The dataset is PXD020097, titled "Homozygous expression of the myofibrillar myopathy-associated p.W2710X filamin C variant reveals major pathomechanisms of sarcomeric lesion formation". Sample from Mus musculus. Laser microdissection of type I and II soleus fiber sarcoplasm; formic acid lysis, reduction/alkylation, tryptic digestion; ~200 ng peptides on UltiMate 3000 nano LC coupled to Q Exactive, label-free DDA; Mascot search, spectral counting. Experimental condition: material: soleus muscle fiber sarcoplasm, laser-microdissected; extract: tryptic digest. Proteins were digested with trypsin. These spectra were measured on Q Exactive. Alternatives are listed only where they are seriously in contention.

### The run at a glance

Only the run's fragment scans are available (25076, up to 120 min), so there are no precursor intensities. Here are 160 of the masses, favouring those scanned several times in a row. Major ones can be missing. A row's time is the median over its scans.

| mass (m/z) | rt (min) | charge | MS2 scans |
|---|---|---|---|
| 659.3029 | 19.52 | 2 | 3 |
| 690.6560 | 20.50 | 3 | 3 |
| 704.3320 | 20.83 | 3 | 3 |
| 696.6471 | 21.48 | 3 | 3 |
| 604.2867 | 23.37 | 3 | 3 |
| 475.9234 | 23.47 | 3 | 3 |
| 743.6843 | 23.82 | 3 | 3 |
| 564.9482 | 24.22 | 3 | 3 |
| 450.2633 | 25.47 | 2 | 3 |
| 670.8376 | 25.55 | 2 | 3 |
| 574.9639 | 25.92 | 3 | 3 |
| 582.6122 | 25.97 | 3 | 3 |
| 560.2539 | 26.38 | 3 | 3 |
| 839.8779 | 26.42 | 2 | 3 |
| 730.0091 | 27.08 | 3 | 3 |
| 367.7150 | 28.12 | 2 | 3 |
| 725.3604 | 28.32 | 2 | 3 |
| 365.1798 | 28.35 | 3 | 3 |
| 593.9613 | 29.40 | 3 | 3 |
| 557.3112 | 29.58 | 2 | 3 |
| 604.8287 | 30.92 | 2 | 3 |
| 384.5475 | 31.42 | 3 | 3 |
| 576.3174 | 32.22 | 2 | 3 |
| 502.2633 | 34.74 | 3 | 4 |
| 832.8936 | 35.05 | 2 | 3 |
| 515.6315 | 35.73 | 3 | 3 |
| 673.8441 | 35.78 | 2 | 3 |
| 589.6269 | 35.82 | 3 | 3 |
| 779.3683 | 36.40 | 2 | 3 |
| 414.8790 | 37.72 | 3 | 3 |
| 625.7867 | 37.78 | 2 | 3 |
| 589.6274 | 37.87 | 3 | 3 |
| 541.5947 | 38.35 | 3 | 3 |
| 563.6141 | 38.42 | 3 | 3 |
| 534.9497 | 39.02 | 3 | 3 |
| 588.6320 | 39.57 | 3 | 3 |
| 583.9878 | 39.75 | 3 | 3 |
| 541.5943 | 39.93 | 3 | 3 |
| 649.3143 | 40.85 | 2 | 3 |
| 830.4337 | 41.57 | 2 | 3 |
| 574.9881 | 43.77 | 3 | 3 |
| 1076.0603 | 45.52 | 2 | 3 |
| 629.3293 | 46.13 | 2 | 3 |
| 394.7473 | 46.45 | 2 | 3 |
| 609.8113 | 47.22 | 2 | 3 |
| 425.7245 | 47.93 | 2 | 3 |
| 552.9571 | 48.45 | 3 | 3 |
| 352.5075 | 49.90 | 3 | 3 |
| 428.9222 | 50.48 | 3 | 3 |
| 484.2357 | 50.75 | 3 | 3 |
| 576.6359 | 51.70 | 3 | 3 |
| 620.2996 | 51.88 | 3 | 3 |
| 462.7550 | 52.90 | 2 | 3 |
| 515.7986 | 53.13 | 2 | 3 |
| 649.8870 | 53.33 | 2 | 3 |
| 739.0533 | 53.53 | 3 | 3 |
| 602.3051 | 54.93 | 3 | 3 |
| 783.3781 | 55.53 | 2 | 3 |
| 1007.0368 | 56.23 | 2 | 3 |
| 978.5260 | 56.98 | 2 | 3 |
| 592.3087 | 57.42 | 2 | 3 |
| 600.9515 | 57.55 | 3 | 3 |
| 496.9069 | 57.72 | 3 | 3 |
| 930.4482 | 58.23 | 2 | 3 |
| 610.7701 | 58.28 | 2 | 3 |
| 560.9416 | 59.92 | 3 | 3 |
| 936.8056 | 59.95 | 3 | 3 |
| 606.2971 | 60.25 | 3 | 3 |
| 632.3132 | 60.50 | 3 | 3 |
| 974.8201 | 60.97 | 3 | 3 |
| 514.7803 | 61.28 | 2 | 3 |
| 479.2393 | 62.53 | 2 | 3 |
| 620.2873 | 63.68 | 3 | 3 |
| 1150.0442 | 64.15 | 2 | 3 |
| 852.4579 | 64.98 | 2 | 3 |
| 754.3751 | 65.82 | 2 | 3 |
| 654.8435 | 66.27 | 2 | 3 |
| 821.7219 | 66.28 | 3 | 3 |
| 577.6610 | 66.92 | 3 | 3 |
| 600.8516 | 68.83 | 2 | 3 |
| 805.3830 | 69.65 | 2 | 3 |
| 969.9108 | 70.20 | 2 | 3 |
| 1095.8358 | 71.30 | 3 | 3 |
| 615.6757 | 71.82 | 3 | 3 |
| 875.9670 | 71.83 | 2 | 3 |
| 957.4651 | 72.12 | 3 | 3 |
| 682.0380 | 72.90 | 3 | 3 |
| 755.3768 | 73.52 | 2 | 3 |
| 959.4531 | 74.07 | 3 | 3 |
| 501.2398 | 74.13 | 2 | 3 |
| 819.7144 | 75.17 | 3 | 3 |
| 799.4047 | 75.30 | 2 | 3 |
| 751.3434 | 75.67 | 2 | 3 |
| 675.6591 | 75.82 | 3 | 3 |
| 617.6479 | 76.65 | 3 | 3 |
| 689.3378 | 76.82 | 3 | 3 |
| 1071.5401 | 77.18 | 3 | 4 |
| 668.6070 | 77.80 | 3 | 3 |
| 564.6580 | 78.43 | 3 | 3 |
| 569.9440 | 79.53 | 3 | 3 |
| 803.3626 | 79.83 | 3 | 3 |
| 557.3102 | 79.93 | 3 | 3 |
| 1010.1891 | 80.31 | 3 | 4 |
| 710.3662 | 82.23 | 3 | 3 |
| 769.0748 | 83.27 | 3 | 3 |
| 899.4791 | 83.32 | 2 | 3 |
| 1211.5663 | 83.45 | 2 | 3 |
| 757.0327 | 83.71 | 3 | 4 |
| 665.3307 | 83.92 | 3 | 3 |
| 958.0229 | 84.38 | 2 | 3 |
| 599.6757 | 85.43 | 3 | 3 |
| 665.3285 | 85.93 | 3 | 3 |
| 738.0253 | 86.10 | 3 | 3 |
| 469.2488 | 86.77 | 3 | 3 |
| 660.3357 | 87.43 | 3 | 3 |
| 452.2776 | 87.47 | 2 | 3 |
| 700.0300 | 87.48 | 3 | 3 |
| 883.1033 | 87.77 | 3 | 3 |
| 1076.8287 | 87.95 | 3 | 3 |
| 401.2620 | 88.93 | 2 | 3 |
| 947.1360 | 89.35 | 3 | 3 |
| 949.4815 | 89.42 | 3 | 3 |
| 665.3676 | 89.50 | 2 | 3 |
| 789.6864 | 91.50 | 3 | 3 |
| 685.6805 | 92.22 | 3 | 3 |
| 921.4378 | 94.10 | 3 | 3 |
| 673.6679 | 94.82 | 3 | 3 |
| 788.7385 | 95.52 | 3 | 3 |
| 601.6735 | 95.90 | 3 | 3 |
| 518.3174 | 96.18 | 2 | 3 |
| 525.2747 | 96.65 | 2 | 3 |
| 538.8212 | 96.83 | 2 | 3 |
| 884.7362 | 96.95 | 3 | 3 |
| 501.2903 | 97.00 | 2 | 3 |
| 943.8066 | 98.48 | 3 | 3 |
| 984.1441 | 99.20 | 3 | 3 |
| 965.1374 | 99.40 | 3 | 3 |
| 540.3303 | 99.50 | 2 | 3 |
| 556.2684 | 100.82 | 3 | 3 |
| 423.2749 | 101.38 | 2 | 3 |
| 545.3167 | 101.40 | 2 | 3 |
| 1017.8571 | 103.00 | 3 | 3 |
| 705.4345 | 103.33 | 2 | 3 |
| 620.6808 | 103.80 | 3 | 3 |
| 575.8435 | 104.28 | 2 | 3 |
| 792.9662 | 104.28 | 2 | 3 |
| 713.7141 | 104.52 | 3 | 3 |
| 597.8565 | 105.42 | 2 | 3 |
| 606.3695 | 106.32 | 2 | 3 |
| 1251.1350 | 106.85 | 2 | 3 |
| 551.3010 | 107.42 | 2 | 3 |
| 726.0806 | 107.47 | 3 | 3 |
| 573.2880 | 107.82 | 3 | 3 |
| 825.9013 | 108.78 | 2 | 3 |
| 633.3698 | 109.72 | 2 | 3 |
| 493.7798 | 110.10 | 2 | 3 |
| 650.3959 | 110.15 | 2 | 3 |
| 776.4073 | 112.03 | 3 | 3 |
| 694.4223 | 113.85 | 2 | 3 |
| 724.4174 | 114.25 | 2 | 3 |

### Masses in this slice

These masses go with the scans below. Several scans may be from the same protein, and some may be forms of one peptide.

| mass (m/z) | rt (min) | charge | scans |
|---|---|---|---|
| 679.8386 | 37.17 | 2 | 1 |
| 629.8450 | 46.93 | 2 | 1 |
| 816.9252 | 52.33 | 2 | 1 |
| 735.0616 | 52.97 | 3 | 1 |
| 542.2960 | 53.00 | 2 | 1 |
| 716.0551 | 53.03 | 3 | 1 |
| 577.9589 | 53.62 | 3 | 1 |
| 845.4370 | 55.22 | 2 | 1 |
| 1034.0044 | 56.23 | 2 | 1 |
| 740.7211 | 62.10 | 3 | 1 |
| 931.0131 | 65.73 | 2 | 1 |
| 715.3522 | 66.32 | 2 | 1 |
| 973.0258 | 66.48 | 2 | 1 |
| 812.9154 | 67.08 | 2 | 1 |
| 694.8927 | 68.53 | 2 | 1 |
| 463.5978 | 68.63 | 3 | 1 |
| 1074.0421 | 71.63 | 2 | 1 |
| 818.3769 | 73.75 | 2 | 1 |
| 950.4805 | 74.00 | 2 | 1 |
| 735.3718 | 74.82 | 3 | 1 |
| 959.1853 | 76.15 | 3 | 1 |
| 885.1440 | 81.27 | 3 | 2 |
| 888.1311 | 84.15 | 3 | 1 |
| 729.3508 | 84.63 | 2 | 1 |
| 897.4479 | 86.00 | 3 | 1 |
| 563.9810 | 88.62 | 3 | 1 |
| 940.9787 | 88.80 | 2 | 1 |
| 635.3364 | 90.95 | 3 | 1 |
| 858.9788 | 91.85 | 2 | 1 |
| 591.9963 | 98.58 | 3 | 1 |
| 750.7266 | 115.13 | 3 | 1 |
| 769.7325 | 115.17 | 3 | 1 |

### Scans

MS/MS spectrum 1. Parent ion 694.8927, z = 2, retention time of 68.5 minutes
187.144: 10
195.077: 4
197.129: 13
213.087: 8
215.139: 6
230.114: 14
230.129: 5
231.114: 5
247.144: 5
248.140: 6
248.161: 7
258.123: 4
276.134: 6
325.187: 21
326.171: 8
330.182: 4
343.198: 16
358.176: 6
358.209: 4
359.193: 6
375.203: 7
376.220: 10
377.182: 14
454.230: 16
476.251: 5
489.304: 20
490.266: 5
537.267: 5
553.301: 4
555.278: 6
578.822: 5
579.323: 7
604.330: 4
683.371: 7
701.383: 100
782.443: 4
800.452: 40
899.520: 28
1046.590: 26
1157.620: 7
Assignment: ITQFVVPDLQTK
Estimated confidence: near certain, 99%
Also possible: none close
Fragment matches: 187.144 (a2); 197.129 (b2-H2O); 213.087 (internal PD); 215.139 (b2); 230.114 (internal TQ); 247.144 (internal FV); 248.140 (internal QF-CO); 248.161 (y2); 276.134 (internal QF); 325.187 (b3-H2O); 326.171 (b3-NH3); 343.198 (b3); 358.209 (y3-H2O); 359.193 (y3-NH3); 375.203 (internal QFV); 376.220 (y3); 377.182 (internal TQF); 454.230 (internal PDLQ); 476.251 (internal TQFV); 489.304 (y4); 490.266 (b4); 555.278 (internal PDLQT); 578.822 (y10-H2O^2); 579.323 (y10-H2O^2 isotope); 604.330 (y5); 683.371 (y6-H2O); 701.383 (y6); 782.443 (y7-H2O); 800.452 (y7); 899.520 (y8); 1046.590 (y9); 1157.620 (y10-NH3)

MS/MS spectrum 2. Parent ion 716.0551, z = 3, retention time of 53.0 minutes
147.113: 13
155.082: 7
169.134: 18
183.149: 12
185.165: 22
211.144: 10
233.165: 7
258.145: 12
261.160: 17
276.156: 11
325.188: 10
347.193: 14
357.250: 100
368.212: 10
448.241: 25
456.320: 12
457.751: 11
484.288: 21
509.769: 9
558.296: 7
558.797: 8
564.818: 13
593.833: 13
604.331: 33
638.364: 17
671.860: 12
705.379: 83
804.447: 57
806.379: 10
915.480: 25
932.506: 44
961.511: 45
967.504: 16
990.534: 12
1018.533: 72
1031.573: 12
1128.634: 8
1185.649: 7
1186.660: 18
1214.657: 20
Assignment: VLDRPGPPEGPVQVTGVTAEK
Estimated confidence: near certain, 99%
Also possible: none close
Fragment matches: 147.113 (y1); 155.082 (internal PG); 185.165 (a2); 258.145 (y2-H2O); 276.156 (y2); 325.188 (internal PVQ); 347.193 (y3); 368.212 (b7^2); 448.241 (y4); 457.751 (y9-H2O^2); 484.288 (b4); 509.769 (b10^2); 558.296 (b11^2); 558.797 (b11^2 isotope); 564.818 (y11^2); 604.331 (y6); 638.364 (b6); 671.860 (b13^2); 705.379 (y7); 804.447 (y8); 915.480 (y9-NH3); 932.506 (y9); 961.511 (b9); 967.504 (y19^2); 990.534 (a10); 1018.533 (b10); 1031.573 (y10); 1128.634 (y11); 1185.649 (y12); 1186.660 (a12); 1214.657 (b12)

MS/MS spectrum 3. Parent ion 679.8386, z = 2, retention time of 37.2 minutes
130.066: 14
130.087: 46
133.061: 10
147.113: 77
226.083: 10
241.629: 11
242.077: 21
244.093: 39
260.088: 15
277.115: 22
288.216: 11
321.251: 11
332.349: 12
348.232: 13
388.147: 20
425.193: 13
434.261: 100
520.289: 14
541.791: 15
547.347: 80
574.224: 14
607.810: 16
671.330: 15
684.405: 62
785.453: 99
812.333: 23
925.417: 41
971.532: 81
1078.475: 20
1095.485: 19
Assignment: GSDQWTHISTVK
Estimated confidence: near certain, 99%
Also possible: none close
Fragment matches: 130.087 (y1-NH3); 147.113 (y1); 242.077 (b3-H2O); 244.093 (internal DQ); 260.088 (b3); 388.147 (b4); 425.193 (internal WTH); 434.261 (y4); 541.791 (y9-NH3^2); 547.347 (y5); 574.224 (b5); 607.810 (y10^2); 671.330 (prec-NH3^2); 684.405 (y6); 785.453 (y7); 812.333 (b7); 925.417 (b8); 971.532 (y8); 1095.485 (b10-H2O)

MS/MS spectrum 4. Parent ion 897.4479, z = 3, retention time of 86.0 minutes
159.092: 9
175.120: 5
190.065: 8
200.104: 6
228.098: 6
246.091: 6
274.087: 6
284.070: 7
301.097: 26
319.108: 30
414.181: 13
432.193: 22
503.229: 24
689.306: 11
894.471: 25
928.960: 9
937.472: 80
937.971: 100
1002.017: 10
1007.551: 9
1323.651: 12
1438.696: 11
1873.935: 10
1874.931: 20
Assignment: (cam)-C(cam)TLAWKPPLQDGGSDITNYIVER
Estimated confidence: toss-up, 40%
Also possible: none close
Fragment matches: 159.092 (W immonium); 175.120 (y1); 190.065 (a1); 301.097 (b2-H2O); 319.108 (b2); 414.181 (b3-H2O); 432.193 (b3); 503.229 (b4); 689.306 (b5); 894.471 (y7); 928.960 (y17-NH3^2); 937.472 (y17^2); 937.971 (y17^2 isotope); 1007.551 (y8); 1323.651 (y12); 1438.696 (y13); 1873.935 (y17); 1874.931 (y17 isotope)

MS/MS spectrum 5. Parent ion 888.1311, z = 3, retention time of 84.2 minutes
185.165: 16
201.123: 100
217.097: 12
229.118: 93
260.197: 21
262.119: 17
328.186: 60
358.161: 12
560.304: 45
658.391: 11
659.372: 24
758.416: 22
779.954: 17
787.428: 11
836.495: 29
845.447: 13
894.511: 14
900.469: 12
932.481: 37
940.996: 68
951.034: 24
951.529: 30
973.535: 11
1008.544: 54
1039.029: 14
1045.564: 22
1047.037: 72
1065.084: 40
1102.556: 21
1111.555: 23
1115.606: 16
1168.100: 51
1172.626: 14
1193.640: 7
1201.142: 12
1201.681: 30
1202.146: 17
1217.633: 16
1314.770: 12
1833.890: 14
Assignment: DLVIEPDVRPAFSSYSVQVGQDLK
Estimated confidence: very likely, 90%
Also possible: none close
Fragment matches: 201.123 (a2); 229.118 (b2); 260.197 (y2); 328.186 (b3); 560.304 (y5); 659.372 (y6); 787.428 (y7); 932.481 (y17-NH3^2); 940.996 (y17^2); 973.535 (y9); 1047.037 (y19^2); 1102.556 (y20-H2O^2); 1111.555 (y20^2); 1168.100 (y21^2); 1217.633 (y22^2)

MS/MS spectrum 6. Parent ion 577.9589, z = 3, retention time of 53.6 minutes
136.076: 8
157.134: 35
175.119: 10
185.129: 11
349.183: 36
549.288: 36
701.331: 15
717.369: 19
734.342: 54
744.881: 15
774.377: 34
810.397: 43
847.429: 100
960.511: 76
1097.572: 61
Assignment: IADFSTHLINK(fo)DSSR
Estimated confidence: likely, 80%
Also possible: none close
Fragment matches: 157.134 (a2); 175.119 (y1); 185.129 (b2); 349.183 (y3); 549.288 (y9^2); 734.342 (y6); 774.377 (y13^2); 847.429 (y7); 960.511 (y8); 1097.572 (y9)

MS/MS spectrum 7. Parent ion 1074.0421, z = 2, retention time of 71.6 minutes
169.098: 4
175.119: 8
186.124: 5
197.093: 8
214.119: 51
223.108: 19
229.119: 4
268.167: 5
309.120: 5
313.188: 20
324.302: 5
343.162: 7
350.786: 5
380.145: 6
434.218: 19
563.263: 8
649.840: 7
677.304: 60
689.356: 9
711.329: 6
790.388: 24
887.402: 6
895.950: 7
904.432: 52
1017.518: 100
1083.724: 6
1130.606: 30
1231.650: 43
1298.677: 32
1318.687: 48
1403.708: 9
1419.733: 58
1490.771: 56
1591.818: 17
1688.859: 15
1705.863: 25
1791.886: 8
Assignment: VNVENTATSTILNINEC(cam)VR
Estimated confidence: near certain, 99%
Also possible: none close
Fragment matches: 175.119 (y1); 186.124 (a2); 197.093 (b2-NH3); 214.119 (b2); 229.119 (internal VE); 313.188 (b3); 343.162 (internal NVE); 434.218 (y3); 563.263 (y4); 677.304 (y5); 711.329 (b7-NH3); 790.388 (y6); 887.402 (y7-NH3); 904.432 (y7); 1017.518 (y8); 1130.606 (y9); 1231.650 (y10); 1318.687 (y11); 1419.733 (y12); 1490.771 (y13); 1591.818 (y14); 1705.863 (y15)

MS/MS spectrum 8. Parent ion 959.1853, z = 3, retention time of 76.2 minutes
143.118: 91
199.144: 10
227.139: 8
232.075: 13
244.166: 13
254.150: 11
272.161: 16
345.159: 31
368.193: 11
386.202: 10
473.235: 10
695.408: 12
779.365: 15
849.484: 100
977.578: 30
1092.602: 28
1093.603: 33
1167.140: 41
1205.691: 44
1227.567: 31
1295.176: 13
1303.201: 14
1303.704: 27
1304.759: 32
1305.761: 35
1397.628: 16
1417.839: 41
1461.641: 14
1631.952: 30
Assignment: (cam)-LTNSAGEATETLNVIVLDKPGPPTGPVK
Estimated confidence: long shot, 35%
Also possible: none close
Fragment matches: 143.118 (a1); 244.166 (a2); 254.150 (b2-H2O); 272.161 (b2); 368.193 (b3-H2O); 386.202 (b3); 473.235 (b4); 695.408 (y7); 849.484 (y9); 977.578 (y10); 1092.602 (y11); 1093.603 (y11 isotope); 1205.691 (y12); 1304.759 (y13); 1305.761 (y13 isotope); 1417.839 (y14)

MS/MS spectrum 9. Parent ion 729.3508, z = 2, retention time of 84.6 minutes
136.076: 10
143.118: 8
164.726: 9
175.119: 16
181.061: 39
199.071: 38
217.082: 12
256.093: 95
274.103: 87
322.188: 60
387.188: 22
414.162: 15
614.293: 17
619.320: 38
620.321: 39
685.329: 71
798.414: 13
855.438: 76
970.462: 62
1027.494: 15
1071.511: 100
Assignment: (fo)-STGLTDGIAYEFR
Estimated confidence: very likely, 90%
Also possible: none close
Fragment matches: 136.076 (Y immonium); 175.119 (y1); 199.071 (b2-H2O); 217.082 (b2); 256.093 (b3-H2O); 274.103 (b3); 322.188 (y2); 387.188 (b4); 614.293 (y4); 685.329 (y5); 798.414 (y6); 855.438 (y7); 970.462 (y8); 1071.511 (y9)

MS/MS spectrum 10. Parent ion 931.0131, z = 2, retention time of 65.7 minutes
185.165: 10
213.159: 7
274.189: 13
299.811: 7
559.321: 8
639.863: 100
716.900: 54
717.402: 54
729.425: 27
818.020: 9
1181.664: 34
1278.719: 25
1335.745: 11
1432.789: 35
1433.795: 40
Assignment: VLDTPGPPQNLAVK(fo)EVR
Estimated confidence: very likely, 90%
Also possible: none close
Fragment matches: 185.165 (a2); 213.159 (b2); 274.189 (y2); 559.321 (y4); 639.863 (y11^2); 716.900 (y13^2); 717.402 (y13^2 isotope); 729.425 (y6); 1181.664 (y10); 1278.719 (y11); 1335.745 (y12); 1432.789 (y13); 1433.795 (y13 isotope)

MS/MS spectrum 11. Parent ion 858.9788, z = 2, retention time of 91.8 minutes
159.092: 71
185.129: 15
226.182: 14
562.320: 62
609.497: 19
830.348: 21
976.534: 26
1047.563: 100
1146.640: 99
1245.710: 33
Assignment: LAWTVVASEVVTNSLK
Estimated confidence: very likely, 90%
Also possible: none close
Fragment matches: 159.092 (W immonium); 185.129 (b2); 562.320 (y5); 976.534 (y9); 1047.563 (y10); 1146.640 (y11); 1245.710 (y12)

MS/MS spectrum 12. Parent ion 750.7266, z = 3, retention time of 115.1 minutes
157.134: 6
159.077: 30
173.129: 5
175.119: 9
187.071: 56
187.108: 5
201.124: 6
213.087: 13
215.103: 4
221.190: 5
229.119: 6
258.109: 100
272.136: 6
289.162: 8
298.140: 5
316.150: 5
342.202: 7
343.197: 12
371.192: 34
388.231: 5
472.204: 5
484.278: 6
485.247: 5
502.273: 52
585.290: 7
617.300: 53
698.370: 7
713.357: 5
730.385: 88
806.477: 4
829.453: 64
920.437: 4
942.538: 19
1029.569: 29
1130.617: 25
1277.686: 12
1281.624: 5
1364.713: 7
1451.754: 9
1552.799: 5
Assignment: DAAIIDVTSSFTSLVLDNVNR
Estimated confidence: near certain, 99%
Also possible: none close
Fragment matches: 159.077 (a2); 173.129 (internal VT-CO); 175.119 (y1); 187.071 (b2); 187.108 (internal DV-CO); 201.124 (internal VT); 215.103 (internal DV); 229.119 (internal ID); 258.109 (b3); 272.136 (y2-NH3); 289.162 (y2); 298.140 (internal DVT-H2O); 316.150 (internal DVT); 342.202 (internal IID); 343.197 (a4); 371.192 (b4); 388.231 (y3); 484.278 (b5); 485.247 (y4-NH3); 502.273 (y4); 617.300 (y5); 698.370 (b7); 713.357 (y6-NH3); 730.385 (y6); 829.453 (y7); 942.538 (y8); 1029.569 (y9); 1130.617 (y10); 1277.686 (y11); 1364.713 (y12); 1451.754 (y13); 1552.799 (y14)

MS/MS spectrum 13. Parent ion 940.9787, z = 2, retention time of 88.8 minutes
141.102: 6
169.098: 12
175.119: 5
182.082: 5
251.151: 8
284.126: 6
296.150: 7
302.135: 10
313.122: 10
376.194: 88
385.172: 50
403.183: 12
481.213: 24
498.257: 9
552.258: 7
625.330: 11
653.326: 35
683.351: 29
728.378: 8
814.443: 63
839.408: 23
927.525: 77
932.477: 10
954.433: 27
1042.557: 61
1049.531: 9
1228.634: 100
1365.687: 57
Assignment: DSVTLHWDLPLIDGGSR
Estimated confidence: near certain, 99%
Also possible: none close
Fragment matches: 175.119 (y1); 251.151 (internal LH); 284.126 (b3-H2O); 302.135 (b3); 376.194 (y4); 385.172 (b4-H2O); 403.183 (b4); 498.257 (b5-H2O); 552.258 (internal LHWD); 625.330 (a6); 653.326 (b6); 683.351 (y12^2); 814.443 (y8); 839.408 (b7); 927.525 (y9); 954.433 (b8); 1042.557 (y10); 1228.634 (y11); 1365.687 (y12)

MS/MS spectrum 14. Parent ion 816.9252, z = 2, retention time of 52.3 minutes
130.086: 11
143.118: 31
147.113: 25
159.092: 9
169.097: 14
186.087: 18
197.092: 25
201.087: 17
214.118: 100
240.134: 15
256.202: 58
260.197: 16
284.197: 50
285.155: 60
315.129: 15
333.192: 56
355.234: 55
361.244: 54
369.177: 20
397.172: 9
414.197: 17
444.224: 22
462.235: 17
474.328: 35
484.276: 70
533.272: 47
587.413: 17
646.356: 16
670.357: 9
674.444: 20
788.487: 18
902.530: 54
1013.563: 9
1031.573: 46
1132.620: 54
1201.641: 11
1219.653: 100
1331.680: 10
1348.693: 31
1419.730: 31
Assignment: VNAESTENNSLLTIK
Estimated confidence: near certain, 99%
Also possible: none close
Fragment matches: 130.086 (y1-NH3); 147.113 (y1); 186.087 (internal NA); 197.092 (b2-NH3); 201.087 (internal AE); 214.118 (b2); 260.197 (y2); 285.155 (b3); 315.129 (internal NAE); 361.244 (y3); 397.172 (b4-NH3); 414.197 (b4); 474.328 (y4); 587.413 (y5); 674.444 (y6); 788.487 (y7); 902.530 (y8); 1013.563 (y9-H2O); 1031.573 (y9); 1132.620 (y10); 1201.641 (y11-H2O); 1219.653 (y11); 1348.693 (y12); 1419.730 (y13)

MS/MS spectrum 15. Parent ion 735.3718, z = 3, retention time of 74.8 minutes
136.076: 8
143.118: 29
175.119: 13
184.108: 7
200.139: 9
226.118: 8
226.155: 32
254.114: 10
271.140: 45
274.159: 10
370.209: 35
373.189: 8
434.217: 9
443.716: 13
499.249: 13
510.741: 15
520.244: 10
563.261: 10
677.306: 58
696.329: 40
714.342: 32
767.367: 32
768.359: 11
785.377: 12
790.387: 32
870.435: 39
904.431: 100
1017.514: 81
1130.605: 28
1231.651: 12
Compared with scan 7, this peptide measures about 57.02 Da heavier. Recurring here: that scan's y3, y4, y5, y6, y7, y8, y9 and y10. Shifted by that mass: that scan's b2 to 271.140, b3 to 370.209.
Assignment: (cam)-VNVENTATSTILNINEC(cam)VR
Estimated confidence: likely, 70%
Also possible: none close
Fragment matches: 175.119 (y1); 254.114 (b2-NH3); 271.140 (b2); 370.209 (b3); 434.217 (y3); 443.716 (y7-H2O^2); 499.249 (b4); 563.261 (y4); 677.306 (y5); 696.329 (b6-H2O); 714.342 (b6); 767.367 (b7-H2O); 768.359 (b7-NH3); 785.377 (b7); 790.387 (y6); 904.431 (y7); 1017.514 (y8); 1130.605 (y9); 1231.651 (y10)

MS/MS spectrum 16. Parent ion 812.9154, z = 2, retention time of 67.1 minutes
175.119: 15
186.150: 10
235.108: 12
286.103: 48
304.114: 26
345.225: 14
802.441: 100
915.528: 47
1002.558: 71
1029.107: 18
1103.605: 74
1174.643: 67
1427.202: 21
Assignment: STDFATSLSVK(fo)DAVR
Estimated confidence: likely, 80%
Also possible: STDFATSLS(fo)VKDAVR, long shot, 10%
The site of the modification is ambiguous.
Fragment matches for the first candidate: 175.119 (y1); 286.103 (b3-H2O); 304.114 (b3); 345.225 (y3); 802.441 (y7); 915.528 (y8); 1002.558 (y9); 1103.605 (y10); 1174.643 (y11)

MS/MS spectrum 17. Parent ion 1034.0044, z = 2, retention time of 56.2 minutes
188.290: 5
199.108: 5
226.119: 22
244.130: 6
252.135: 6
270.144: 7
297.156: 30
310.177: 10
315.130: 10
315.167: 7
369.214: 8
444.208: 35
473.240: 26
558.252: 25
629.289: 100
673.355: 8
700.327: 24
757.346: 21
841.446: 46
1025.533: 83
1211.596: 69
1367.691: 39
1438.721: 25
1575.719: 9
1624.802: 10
Assignment: (cam)-VSAENAAGVGEPSPATVYYK
Estimated confidence: likely, 75%
Also possible: none close
Fragment matches: 226.119 (b2-H2O); 244.130 (b2); 252.135 (internal PAT-H2O); 270.144 (internal PAT); 297.156 (b3-H2O); 310.177 (y2); 315.130 (internal AEN); 315.167 (b3); 369.214 (internal PATV); 444.208 (b4); 473.240 (y3); 558.252 (b5); 629.289 (b6); 673.355 (y5); 700.327 (b7); 757.346 (b8); 841.446 (y7); 1025.533 (y9); 1211.596 (y11); 1367.691 (y13); 1438.721 (y14)

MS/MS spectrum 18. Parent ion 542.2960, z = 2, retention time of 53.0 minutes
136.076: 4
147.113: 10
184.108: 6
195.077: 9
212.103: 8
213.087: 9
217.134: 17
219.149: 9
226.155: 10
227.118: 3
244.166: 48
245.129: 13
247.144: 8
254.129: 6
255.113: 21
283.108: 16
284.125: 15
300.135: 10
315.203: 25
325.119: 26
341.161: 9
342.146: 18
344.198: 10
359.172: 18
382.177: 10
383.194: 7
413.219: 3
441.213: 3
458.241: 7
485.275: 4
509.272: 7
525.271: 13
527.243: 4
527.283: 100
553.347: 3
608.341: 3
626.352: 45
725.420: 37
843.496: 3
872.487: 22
Assignment: NPFVVPDAPK
Estimated confidence: near certain, 99%
Also possible: none close
Fragment matches: 147.113 (y1); 184.108 (a2); 195.077 (b2-NH3); 212.103 (b2); 213.087 (internal PD); 217.134 (internal PF-CO); 219.149 (internal FV-CO); 226.155 (y2-H2O); 244.166 (y2); 245.129 (internal PF); 247.144 (internal FV); 284.125 (internal PDA); 315.203 (y3); 341.161 (b3-H2O); 342.146 (b3-NH3); 344.198 (internal PFV); 359.172 (b3); 383.194 (internal VPDA); 441.213 (b4-NH3); 458.241 (b4); 485.275 (y9^2); 509.272 (y5-H2O); 527.283 (y5); 608.341 (y6-H2O); 626.352 (y6); 725.420 (y7); 872.487 (y8)

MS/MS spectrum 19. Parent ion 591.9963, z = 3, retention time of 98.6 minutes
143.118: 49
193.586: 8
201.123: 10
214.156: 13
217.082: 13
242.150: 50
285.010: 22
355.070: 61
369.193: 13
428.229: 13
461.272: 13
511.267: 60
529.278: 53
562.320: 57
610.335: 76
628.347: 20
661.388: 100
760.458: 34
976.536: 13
Relative to scan 11, this peptide measures about 57.02 Da heavier. Recurring here: scan 11's y5 and y9. Shifted by that mass: scan 11's b2 to 242.150.
Assignment: (cam)-LAWTVVASEVVTNSLK
Estimated confidence: likely, 75%
Also possible: none close
Fragment matches: 143.118 (a1); 201.123 (internal TV); 214.156 (a2); 217.082 (internal SE); 242.150 (b2); 428.229 (b3); 461.272 (y4); 511.267 (b4-H2O); 529.278 (b4); 562.320 (y5); 610.335 (b5-H2O); 628.347 (b5); 661.388 (y6); 760.458 (y7); 976.536 (y9)

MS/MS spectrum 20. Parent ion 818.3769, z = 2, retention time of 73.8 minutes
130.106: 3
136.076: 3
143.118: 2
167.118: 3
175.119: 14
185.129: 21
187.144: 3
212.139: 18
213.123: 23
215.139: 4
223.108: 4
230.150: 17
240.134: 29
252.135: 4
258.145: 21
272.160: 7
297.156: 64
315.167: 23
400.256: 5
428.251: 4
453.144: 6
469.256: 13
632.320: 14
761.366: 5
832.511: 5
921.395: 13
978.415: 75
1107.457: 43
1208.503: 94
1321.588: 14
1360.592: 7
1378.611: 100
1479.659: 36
Assignment: (cam)-VTGLTEGC(cam)EYFFR
Estimated confidence: likely, 75%
Also possible: none close
Fragment matches: 136.076 (Y immonium); 175.119 (y1); 187.144 (internal LT-CO); 215.139 (internal LT); 230.150 (a2); 240.134 (b2-H2O); 258.145 (b2); 272.160 (internal TGL); 297.156 (b3-H2O); 315.167 (b3); 400.256 (a4); 428.251 (b4); 453.144 (internal C(cam)EY); 469.256 (y3); 632.320 (y4); 761.366 (y5); 921.395 (y6); 978.415 (y7); 1107.457 (y8); 1208.503 (y9); 1321.588 (y10); 1360.592 (y11-H2O); 1378.611 (y11); 1479.659 (y12)

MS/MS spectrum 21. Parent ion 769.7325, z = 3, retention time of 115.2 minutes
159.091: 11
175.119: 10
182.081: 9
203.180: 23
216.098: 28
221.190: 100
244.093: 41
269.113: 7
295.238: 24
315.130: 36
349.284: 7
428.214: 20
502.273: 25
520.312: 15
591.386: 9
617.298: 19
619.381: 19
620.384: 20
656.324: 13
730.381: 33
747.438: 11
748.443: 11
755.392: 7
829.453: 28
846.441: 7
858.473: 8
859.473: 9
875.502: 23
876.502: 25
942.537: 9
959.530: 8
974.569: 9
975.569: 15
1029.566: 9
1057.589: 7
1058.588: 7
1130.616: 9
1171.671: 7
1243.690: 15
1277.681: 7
Against scan 12, the neutral mass is about 57.02 Da heavier. Shared peaks include scan 12's y4, y5, y6, y7, y8, y9, y10 and y11. Moved by the same mass: scan 12's b2 to 244.093, b3 to 315.130, b4 to 428.214, b7 to 755.392.
Assignment: (cam)-DAAIIDVTSSFTSLVLDNVNR
Estimated confidence: likely, 75%
Also possible: none close
Fragment matches: 175.119 (y1); 216.098 (a2); 244.093 (b2); 315.130 (b3); 428.214 (b4); 502.273 (y4); 617.298 (y5); 656.324 (b6); 730.381 (y6); 755.392 (b7); 829.453 (y7); 942.537 (y8); 1029.566 (y9); 1130.616 (y10); 1277.681 (y11)

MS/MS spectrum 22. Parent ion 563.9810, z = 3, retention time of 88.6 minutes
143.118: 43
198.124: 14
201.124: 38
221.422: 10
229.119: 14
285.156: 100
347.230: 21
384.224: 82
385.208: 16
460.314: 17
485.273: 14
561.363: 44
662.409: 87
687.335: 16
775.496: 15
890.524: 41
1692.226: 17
Assignment: (cam)-INVTDSLDLTTLSIK
Estimated confidence: likely, 75%
Also possible: none close
Fragment matches: 143.118 (a1); 201.124 (internal VT); 229.119 (internal LD); 285.156 (b2); 347.230 (y3); 384.224 (b3); 460.314 (y4); 485.273 (b4); 561.363 (y5); 662.409 (y6); 687.335 (b6); 775.496 (y7); 890.524 (y8)

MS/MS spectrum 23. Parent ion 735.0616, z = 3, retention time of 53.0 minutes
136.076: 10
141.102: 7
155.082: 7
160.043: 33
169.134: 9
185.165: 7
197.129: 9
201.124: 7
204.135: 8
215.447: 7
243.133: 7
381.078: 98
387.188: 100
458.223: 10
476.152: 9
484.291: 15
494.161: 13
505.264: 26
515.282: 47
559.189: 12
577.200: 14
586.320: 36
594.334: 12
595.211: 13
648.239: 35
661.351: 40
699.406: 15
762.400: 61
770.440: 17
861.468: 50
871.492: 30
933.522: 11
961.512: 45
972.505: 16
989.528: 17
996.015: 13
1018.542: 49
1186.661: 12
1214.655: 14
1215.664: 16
Assignment: VLDRPGPPEGPVQVTGVTAE(cam)K
Estimated confidence: long shot, 20%
Also possible: VLDRPGPPEGPVQVTGVTAEK(cam), long shot, 15%
The site of the modification is ambiguous.
Fragment matches for the first candidate: 155.082 (internal PG); 169.134 (internal PV-CO); 185.165 (a2); 197.129 (internal PV); 201.124 (internal VT); 387.188 (y3-NH3); 458.223 (internal VTAE(cam)); 484.291 (b4); 505.264 (y4); 586.320 (y5-H2O); 661.351 (y6); 762.400 (y7); 861.468 (y8); 933.522 (a9); 961.512 (b9); 972.505 (y9-NH3); 989.528 (y9); 996.015 (y19^2); 1018.542 (b10); 1186.661 (a12); 1214.655 (b12); 1215.664 (b12 isotope)

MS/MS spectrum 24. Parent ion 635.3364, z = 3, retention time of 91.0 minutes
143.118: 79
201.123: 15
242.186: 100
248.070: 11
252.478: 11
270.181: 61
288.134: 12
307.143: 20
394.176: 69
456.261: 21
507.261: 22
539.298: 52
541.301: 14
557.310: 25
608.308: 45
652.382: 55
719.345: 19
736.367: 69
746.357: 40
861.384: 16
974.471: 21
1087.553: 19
Assignment: (cam)-LVWTLVDANVQTLSC(cam)K
Estimated confidence: likely, 75%
Also possible: none close
Fragment matches: 143.118 (a1); 201.123 (internal LS); 242.186 (a2); 248.070 (internal SC(cam)); 270.181 (b2); 288.134 (internal WT); 307.143 (y2); 394.176 (y3); 456.261 (b3); 507.261 (y4); 539.298 (b4-H2O); 557.310 (b4); 608.308 (y5); 652.382 (b5-H2O); 719.345 (y6-NH3); 736.367 (y6)

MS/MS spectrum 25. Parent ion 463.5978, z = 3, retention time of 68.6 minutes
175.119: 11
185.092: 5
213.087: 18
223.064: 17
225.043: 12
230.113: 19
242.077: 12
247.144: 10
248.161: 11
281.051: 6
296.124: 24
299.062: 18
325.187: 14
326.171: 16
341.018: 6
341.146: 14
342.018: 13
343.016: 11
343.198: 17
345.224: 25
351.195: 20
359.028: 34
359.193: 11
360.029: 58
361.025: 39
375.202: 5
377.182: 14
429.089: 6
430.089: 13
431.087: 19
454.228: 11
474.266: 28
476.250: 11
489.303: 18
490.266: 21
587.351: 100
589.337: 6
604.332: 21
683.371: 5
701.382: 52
The same neutral mass as scan 1, in a different charge state and at about the same time. Recurring here: that scan's b3, b4, y2, y4, y5 and y6.
Assignment: ITQFVVPDLQTK
Estimated confidence: near certain, 99%
Also possible: none close
Fragment matches: 248.161 (y2); 325.187 (b3-H2O); 326.171 (b3-NH3); 343.198 (b3); 351.195 (y6^2); 359.193 (y3-NH3); 375.202 (internal QFV); 377.182 (internal TQF); 454.228 (internal PDLQ); 476.250 (internal TQFV); 489.303 (y4); 490.266 (b4); 589.337 (b5); 604.332 (y5); 683.371 (y6-H2O); 701.382 (y6)

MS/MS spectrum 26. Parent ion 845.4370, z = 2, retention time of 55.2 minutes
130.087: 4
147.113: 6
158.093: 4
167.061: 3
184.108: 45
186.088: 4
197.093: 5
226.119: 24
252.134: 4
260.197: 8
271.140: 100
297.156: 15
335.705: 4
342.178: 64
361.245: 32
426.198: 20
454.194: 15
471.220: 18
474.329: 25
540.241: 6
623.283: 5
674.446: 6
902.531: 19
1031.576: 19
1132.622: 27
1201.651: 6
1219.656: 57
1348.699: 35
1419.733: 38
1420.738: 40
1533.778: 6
Relative to scan 14, this peptide measures about 57.02 Da heavier. Recurring here: that scan's y4, y6, y8, y9, y10, y11, y12 and y13. Moved by the same mass: scan 14's b2 to 271.140, b3 to 342.178, b4 to 471.220.
Assignment: (cam)-VNAESTENNSLLTIK
Estimated confidence: likely, 75%
Also possible: none close
Fragment matches: 130.087 (y1-NH3); 147.113 (y1); 158.093 (internal NA-CO); 186.088 (internal NA); 260.197 (y2); 271.140 (b2); 342.178 (b3); 361.245 (y3); 454.194 (b4-NH3); 471.220 (b4); 474.329 (y4); 540.241 (b5-H2O); 674.446 (y6); 902.531 (y8); 1031.576 (y9); 1132.622 (y10); 1201.651 (y11-H2O); 1219.656 (y11); 1348.699 (y12); 1419.733 (y13); 1420.738 (y13 isotope); 1533.778 (y14)

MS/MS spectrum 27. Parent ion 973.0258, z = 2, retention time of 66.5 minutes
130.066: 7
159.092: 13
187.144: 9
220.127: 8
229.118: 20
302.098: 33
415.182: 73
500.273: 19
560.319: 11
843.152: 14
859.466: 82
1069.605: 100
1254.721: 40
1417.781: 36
Assignment: IDADIYGKPIPTTQWVK
Estimated confidence: very likely, 90%
Also possible: none close
Fragment matches: 159.092 (W immonium); 229.118 (b2); 302.098 (internal DAD); 415.182 (b4); 560.319 (y4); 859.466 (y7); 1069.605 (y9); 1254.721 (y11); 1417.781 (y12)

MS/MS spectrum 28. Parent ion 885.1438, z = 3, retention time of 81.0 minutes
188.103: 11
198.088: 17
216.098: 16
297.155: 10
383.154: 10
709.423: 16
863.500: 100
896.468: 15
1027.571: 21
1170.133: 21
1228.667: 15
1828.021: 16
Assignment: NTVGEVGDVITIQVHDIPGPPTGPIK
Estimated confidence: toss-up, 60%
Also possible: none close
Fragment matches: 188.103 (a2); 198.088 (b2-H2O); 216.098 (b2); 297.155 (b3-H2O); 709.423 (y7); 863.500 (y9); 1027.571 (y20^2); 1170.133 (y23^2); 1228.667 (y12)

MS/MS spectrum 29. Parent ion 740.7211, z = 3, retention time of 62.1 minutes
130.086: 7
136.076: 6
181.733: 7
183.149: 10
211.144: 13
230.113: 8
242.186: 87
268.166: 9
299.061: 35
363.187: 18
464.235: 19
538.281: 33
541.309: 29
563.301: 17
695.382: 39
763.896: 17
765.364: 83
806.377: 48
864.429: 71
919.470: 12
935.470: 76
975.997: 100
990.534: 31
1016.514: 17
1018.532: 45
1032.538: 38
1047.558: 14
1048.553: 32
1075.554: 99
Assignment: (cam)-VLDRPGPPEGPLAVSDVTSEK
Estimated confidence: very likely, 85%
Also possible: none close
Fragment matches: 130.086 (y1-NH3); 183.149 (internal PL-CO); 211.144 (internal PL); 242.186 (a2); 268.166 (internal GPL); 363.187 (y3); 464.235 (y4); 538.281 (b10^2); 541.309 (b4); 563.301 (y5); 695.382 (b6); 765.364 (y7); 864.429 (y8); 935.470 (y9); 975.997 (y19^2); 990.534 (a9); 1018.532 (b9); 1032.538 (y20^2); 1047.558 (a10); 1048.553 (y10); 1075.554 (b10)

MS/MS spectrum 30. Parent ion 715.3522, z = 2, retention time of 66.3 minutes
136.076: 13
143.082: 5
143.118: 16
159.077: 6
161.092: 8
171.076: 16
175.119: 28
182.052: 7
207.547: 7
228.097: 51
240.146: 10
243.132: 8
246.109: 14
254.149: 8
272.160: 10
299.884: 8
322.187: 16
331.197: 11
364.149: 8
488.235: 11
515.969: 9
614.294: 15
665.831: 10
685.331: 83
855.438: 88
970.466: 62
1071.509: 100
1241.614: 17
Against scan 9, the neutral mass is about 28.00 Da lighter. The peaks in common include that scan's y1, y2, y4, y5, y7, y8 and y9. Shifted by that mass: scan 9's b3 to 246.109.
Assignment: STGLTDGIAYEFR
Estimated confidence: near certain, 99%
Also possible: none close
Fragment matches: 136.076 (Y immonium); 159.077 (internal TG); 161.092 (a2); 171.076 (b2-H2O); 175.119 (y1); 228.097 (b3-H2O); 246.109 (b3); 254.149 (internal TGL-H2O); 272.160 (internal TGL); 322.187 (y2); 364.149 (internal AYE); 614.294 (y4); 685.331 (y5); 855.438 (y7); 970.466 (y8); 1071.509 (y9); 1241.614 (y11)

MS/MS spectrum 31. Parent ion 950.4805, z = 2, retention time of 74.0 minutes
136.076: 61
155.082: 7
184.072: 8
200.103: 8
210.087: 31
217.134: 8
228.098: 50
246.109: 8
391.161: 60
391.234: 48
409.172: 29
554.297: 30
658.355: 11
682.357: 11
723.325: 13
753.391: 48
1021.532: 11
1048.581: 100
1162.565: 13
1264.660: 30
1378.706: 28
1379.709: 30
Assignment: (cam)-STYLNSEPVVAQYPFK
Estimated confidence: likely, 75%
Also possible: none close
Fragment matches: 136.076 (Y immonium); 200.103 (internal AQ); 228.098 (b2-H2O); 246.109 (b2); 391.161 (b3-H2O); 391.234 (y3); 409.172 (b3); 554.297 (y4); 658.355 (internal PVVAQY); 682.357 (y5); 723.325 (b6); 753.391 (y6); 1048.581 (y9); 1264.660 (y11); 1378.706 (y12); 1379.709 (y12 isotope)

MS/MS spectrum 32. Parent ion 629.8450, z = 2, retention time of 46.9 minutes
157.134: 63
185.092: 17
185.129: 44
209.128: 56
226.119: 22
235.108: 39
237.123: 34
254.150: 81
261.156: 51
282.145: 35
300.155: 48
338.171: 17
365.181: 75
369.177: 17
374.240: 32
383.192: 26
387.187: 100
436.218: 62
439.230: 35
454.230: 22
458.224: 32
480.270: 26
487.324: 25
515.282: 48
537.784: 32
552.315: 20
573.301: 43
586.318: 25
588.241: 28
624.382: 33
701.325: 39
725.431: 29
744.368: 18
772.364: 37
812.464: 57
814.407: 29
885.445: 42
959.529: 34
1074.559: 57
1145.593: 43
Assignment: IADFSTHLINK
Estimated confidence: near certain, 99%
Also possible: none close
Fragment matches: 157.134 (a2); 185.129 (b2); 235.108 (internal FS); 261.156 (y2); 282.145 (b3-H2O); 300.155 (b3); 374.240 (y3); 439.230 (internal STHL); 480.270 (y8^2); 487.324 (y4); 537.784 (y9^2); 573.301 (y10^2); 624.382 (y5); 725.431 (y6); 744.368 (a7); 772.364 (b7); 812.464 (y7); 885.445 (b8); 959.529 (y8); 1074.559 (y9); 1145.593 (y10)

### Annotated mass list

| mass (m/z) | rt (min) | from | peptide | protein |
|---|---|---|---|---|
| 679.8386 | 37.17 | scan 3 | GSDQWTHISTVK | Ttn |
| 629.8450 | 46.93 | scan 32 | IADFSTHLINK | Ttn |
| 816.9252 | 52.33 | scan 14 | VNAESTENNSLLTIK | Ttn |
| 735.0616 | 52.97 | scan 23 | VLDRPGPPEGPVQVTGVTAE(cam)K (only a guess) | Ttn, if the peptide is right |
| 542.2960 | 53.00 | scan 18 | NPFVVPDAPK | Ttn |
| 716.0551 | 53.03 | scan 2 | VLDRPGPPEGPVQVTGVTAEK | Ttn |
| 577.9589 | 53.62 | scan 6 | IADFSTHLINK(fo)DSSR (uncertain) | Ttn, if the peptide is right |
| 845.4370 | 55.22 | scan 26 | (cam)-VNAESTENNSLLTIK (uncertain) | Ttn, if the peptide is right |
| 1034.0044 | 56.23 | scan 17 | (cam)-VSAENAAGVGEPSPATVYYK (uncertain) | Ttn, if the peptide is right |
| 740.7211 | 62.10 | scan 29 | (cam)-VLDRPGPPEGPLAVSDVTSEK | Ttn |
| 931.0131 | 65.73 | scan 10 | VLDTPGPPQNLAVK(fo)EVR | Ttn |
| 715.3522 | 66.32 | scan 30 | STGLTDGIAYEFR | Ttn |
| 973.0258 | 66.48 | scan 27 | IDADIYGKPIPTTQWVK | Ttn |
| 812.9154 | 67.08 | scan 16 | STDFATSLSVK(fo)DAVR (site uncertain) | Ttn |
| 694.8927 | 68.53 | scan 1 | ITQFVVPDLQTK | Ttn |
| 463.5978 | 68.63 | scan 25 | ITQFVVPDLQTK | Ttn |
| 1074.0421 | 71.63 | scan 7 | VNVENTATSTILNINEC(cam)VR | Ttn |
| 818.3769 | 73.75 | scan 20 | (cam)-VTGLTEGC(cam)EYFFR (uncertain) | Ttn, if the peptide is right |
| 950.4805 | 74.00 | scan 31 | (cam)-STYLNSEPVVAQYPFK (uncertain) | Ttn, if the peptide is right |
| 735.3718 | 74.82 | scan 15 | (cam)-VNVENTATSTILNINEC(cam)VR (uncertain) | Ttn, if the peptide is right |
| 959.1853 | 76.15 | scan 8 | (cam)-LTNSAGEATETLNVIVLDKPGPPTGPVK (only a guess) | Ttn, if the peptide is right |
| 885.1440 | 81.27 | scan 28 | NTVGEVGDVITIQVHDIPGPPTGPIK (uncertain) | Ttn, if the peptide is right |
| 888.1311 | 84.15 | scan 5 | DLVIEPDVRPAFSSYSVQVGQDLK | Ttn |
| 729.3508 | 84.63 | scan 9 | (fo)-STGLTDGIAYEFR | Ttn |
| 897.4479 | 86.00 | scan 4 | (cam)-C(cam)TLAWKPPLQDGGSDITNYIVER (only a guess) | Ttn, if the peptide is right |
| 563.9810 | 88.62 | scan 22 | (cam)-INVTDSLDLTTLSIK (uncertain) | Ttn, if the peptide is right |
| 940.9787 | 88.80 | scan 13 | DSVTLHWDLPLIDGGSR | Ttn |
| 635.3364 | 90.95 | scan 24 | (cam)-LVWTLVDANVQTLSC(cam)K (uncertain) | Ttn, if the peptide is right |
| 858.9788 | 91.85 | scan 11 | LAWTVVASEVVTNSLK | Ttn |
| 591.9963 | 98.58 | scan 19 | (cam)-LAWTVVASEVVTNSLK (uncertain) | Ttn, if the peptide is right |
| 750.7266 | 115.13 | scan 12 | DAAIIDVTSSFTSLVLDNVNR | Ttn |
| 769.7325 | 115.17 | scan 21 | (cam)-DAAIIDVTSSFTSLVLDNVNR (uncertain) | Ttn, if the peptide is right |

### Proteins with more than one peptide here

- Scans 1, 2, 3, 5, 7, 9, 10, 11, 12, 13, 14, 16, 18, 25, 27, 29, 30 and 32: 16 peptides of Titin (Ttn, A2ASS6). These scans cover residues 22519-22530, 22671-22687, 22796-22807, 22901-22919, 23109-23121, 23301-23311, 23340-23360, 23983-23997, 24352-24368, 24383-24397, 24521-24530, 24774-24794, 25014-25037, 25504-25524, 25553-25568 and 25901-25917 of its 35213 residues. Scans 4, 6, 8, 15, 17, 19, 20, 21, 22, 23, 24, 26, 28 and 31 may belong here too.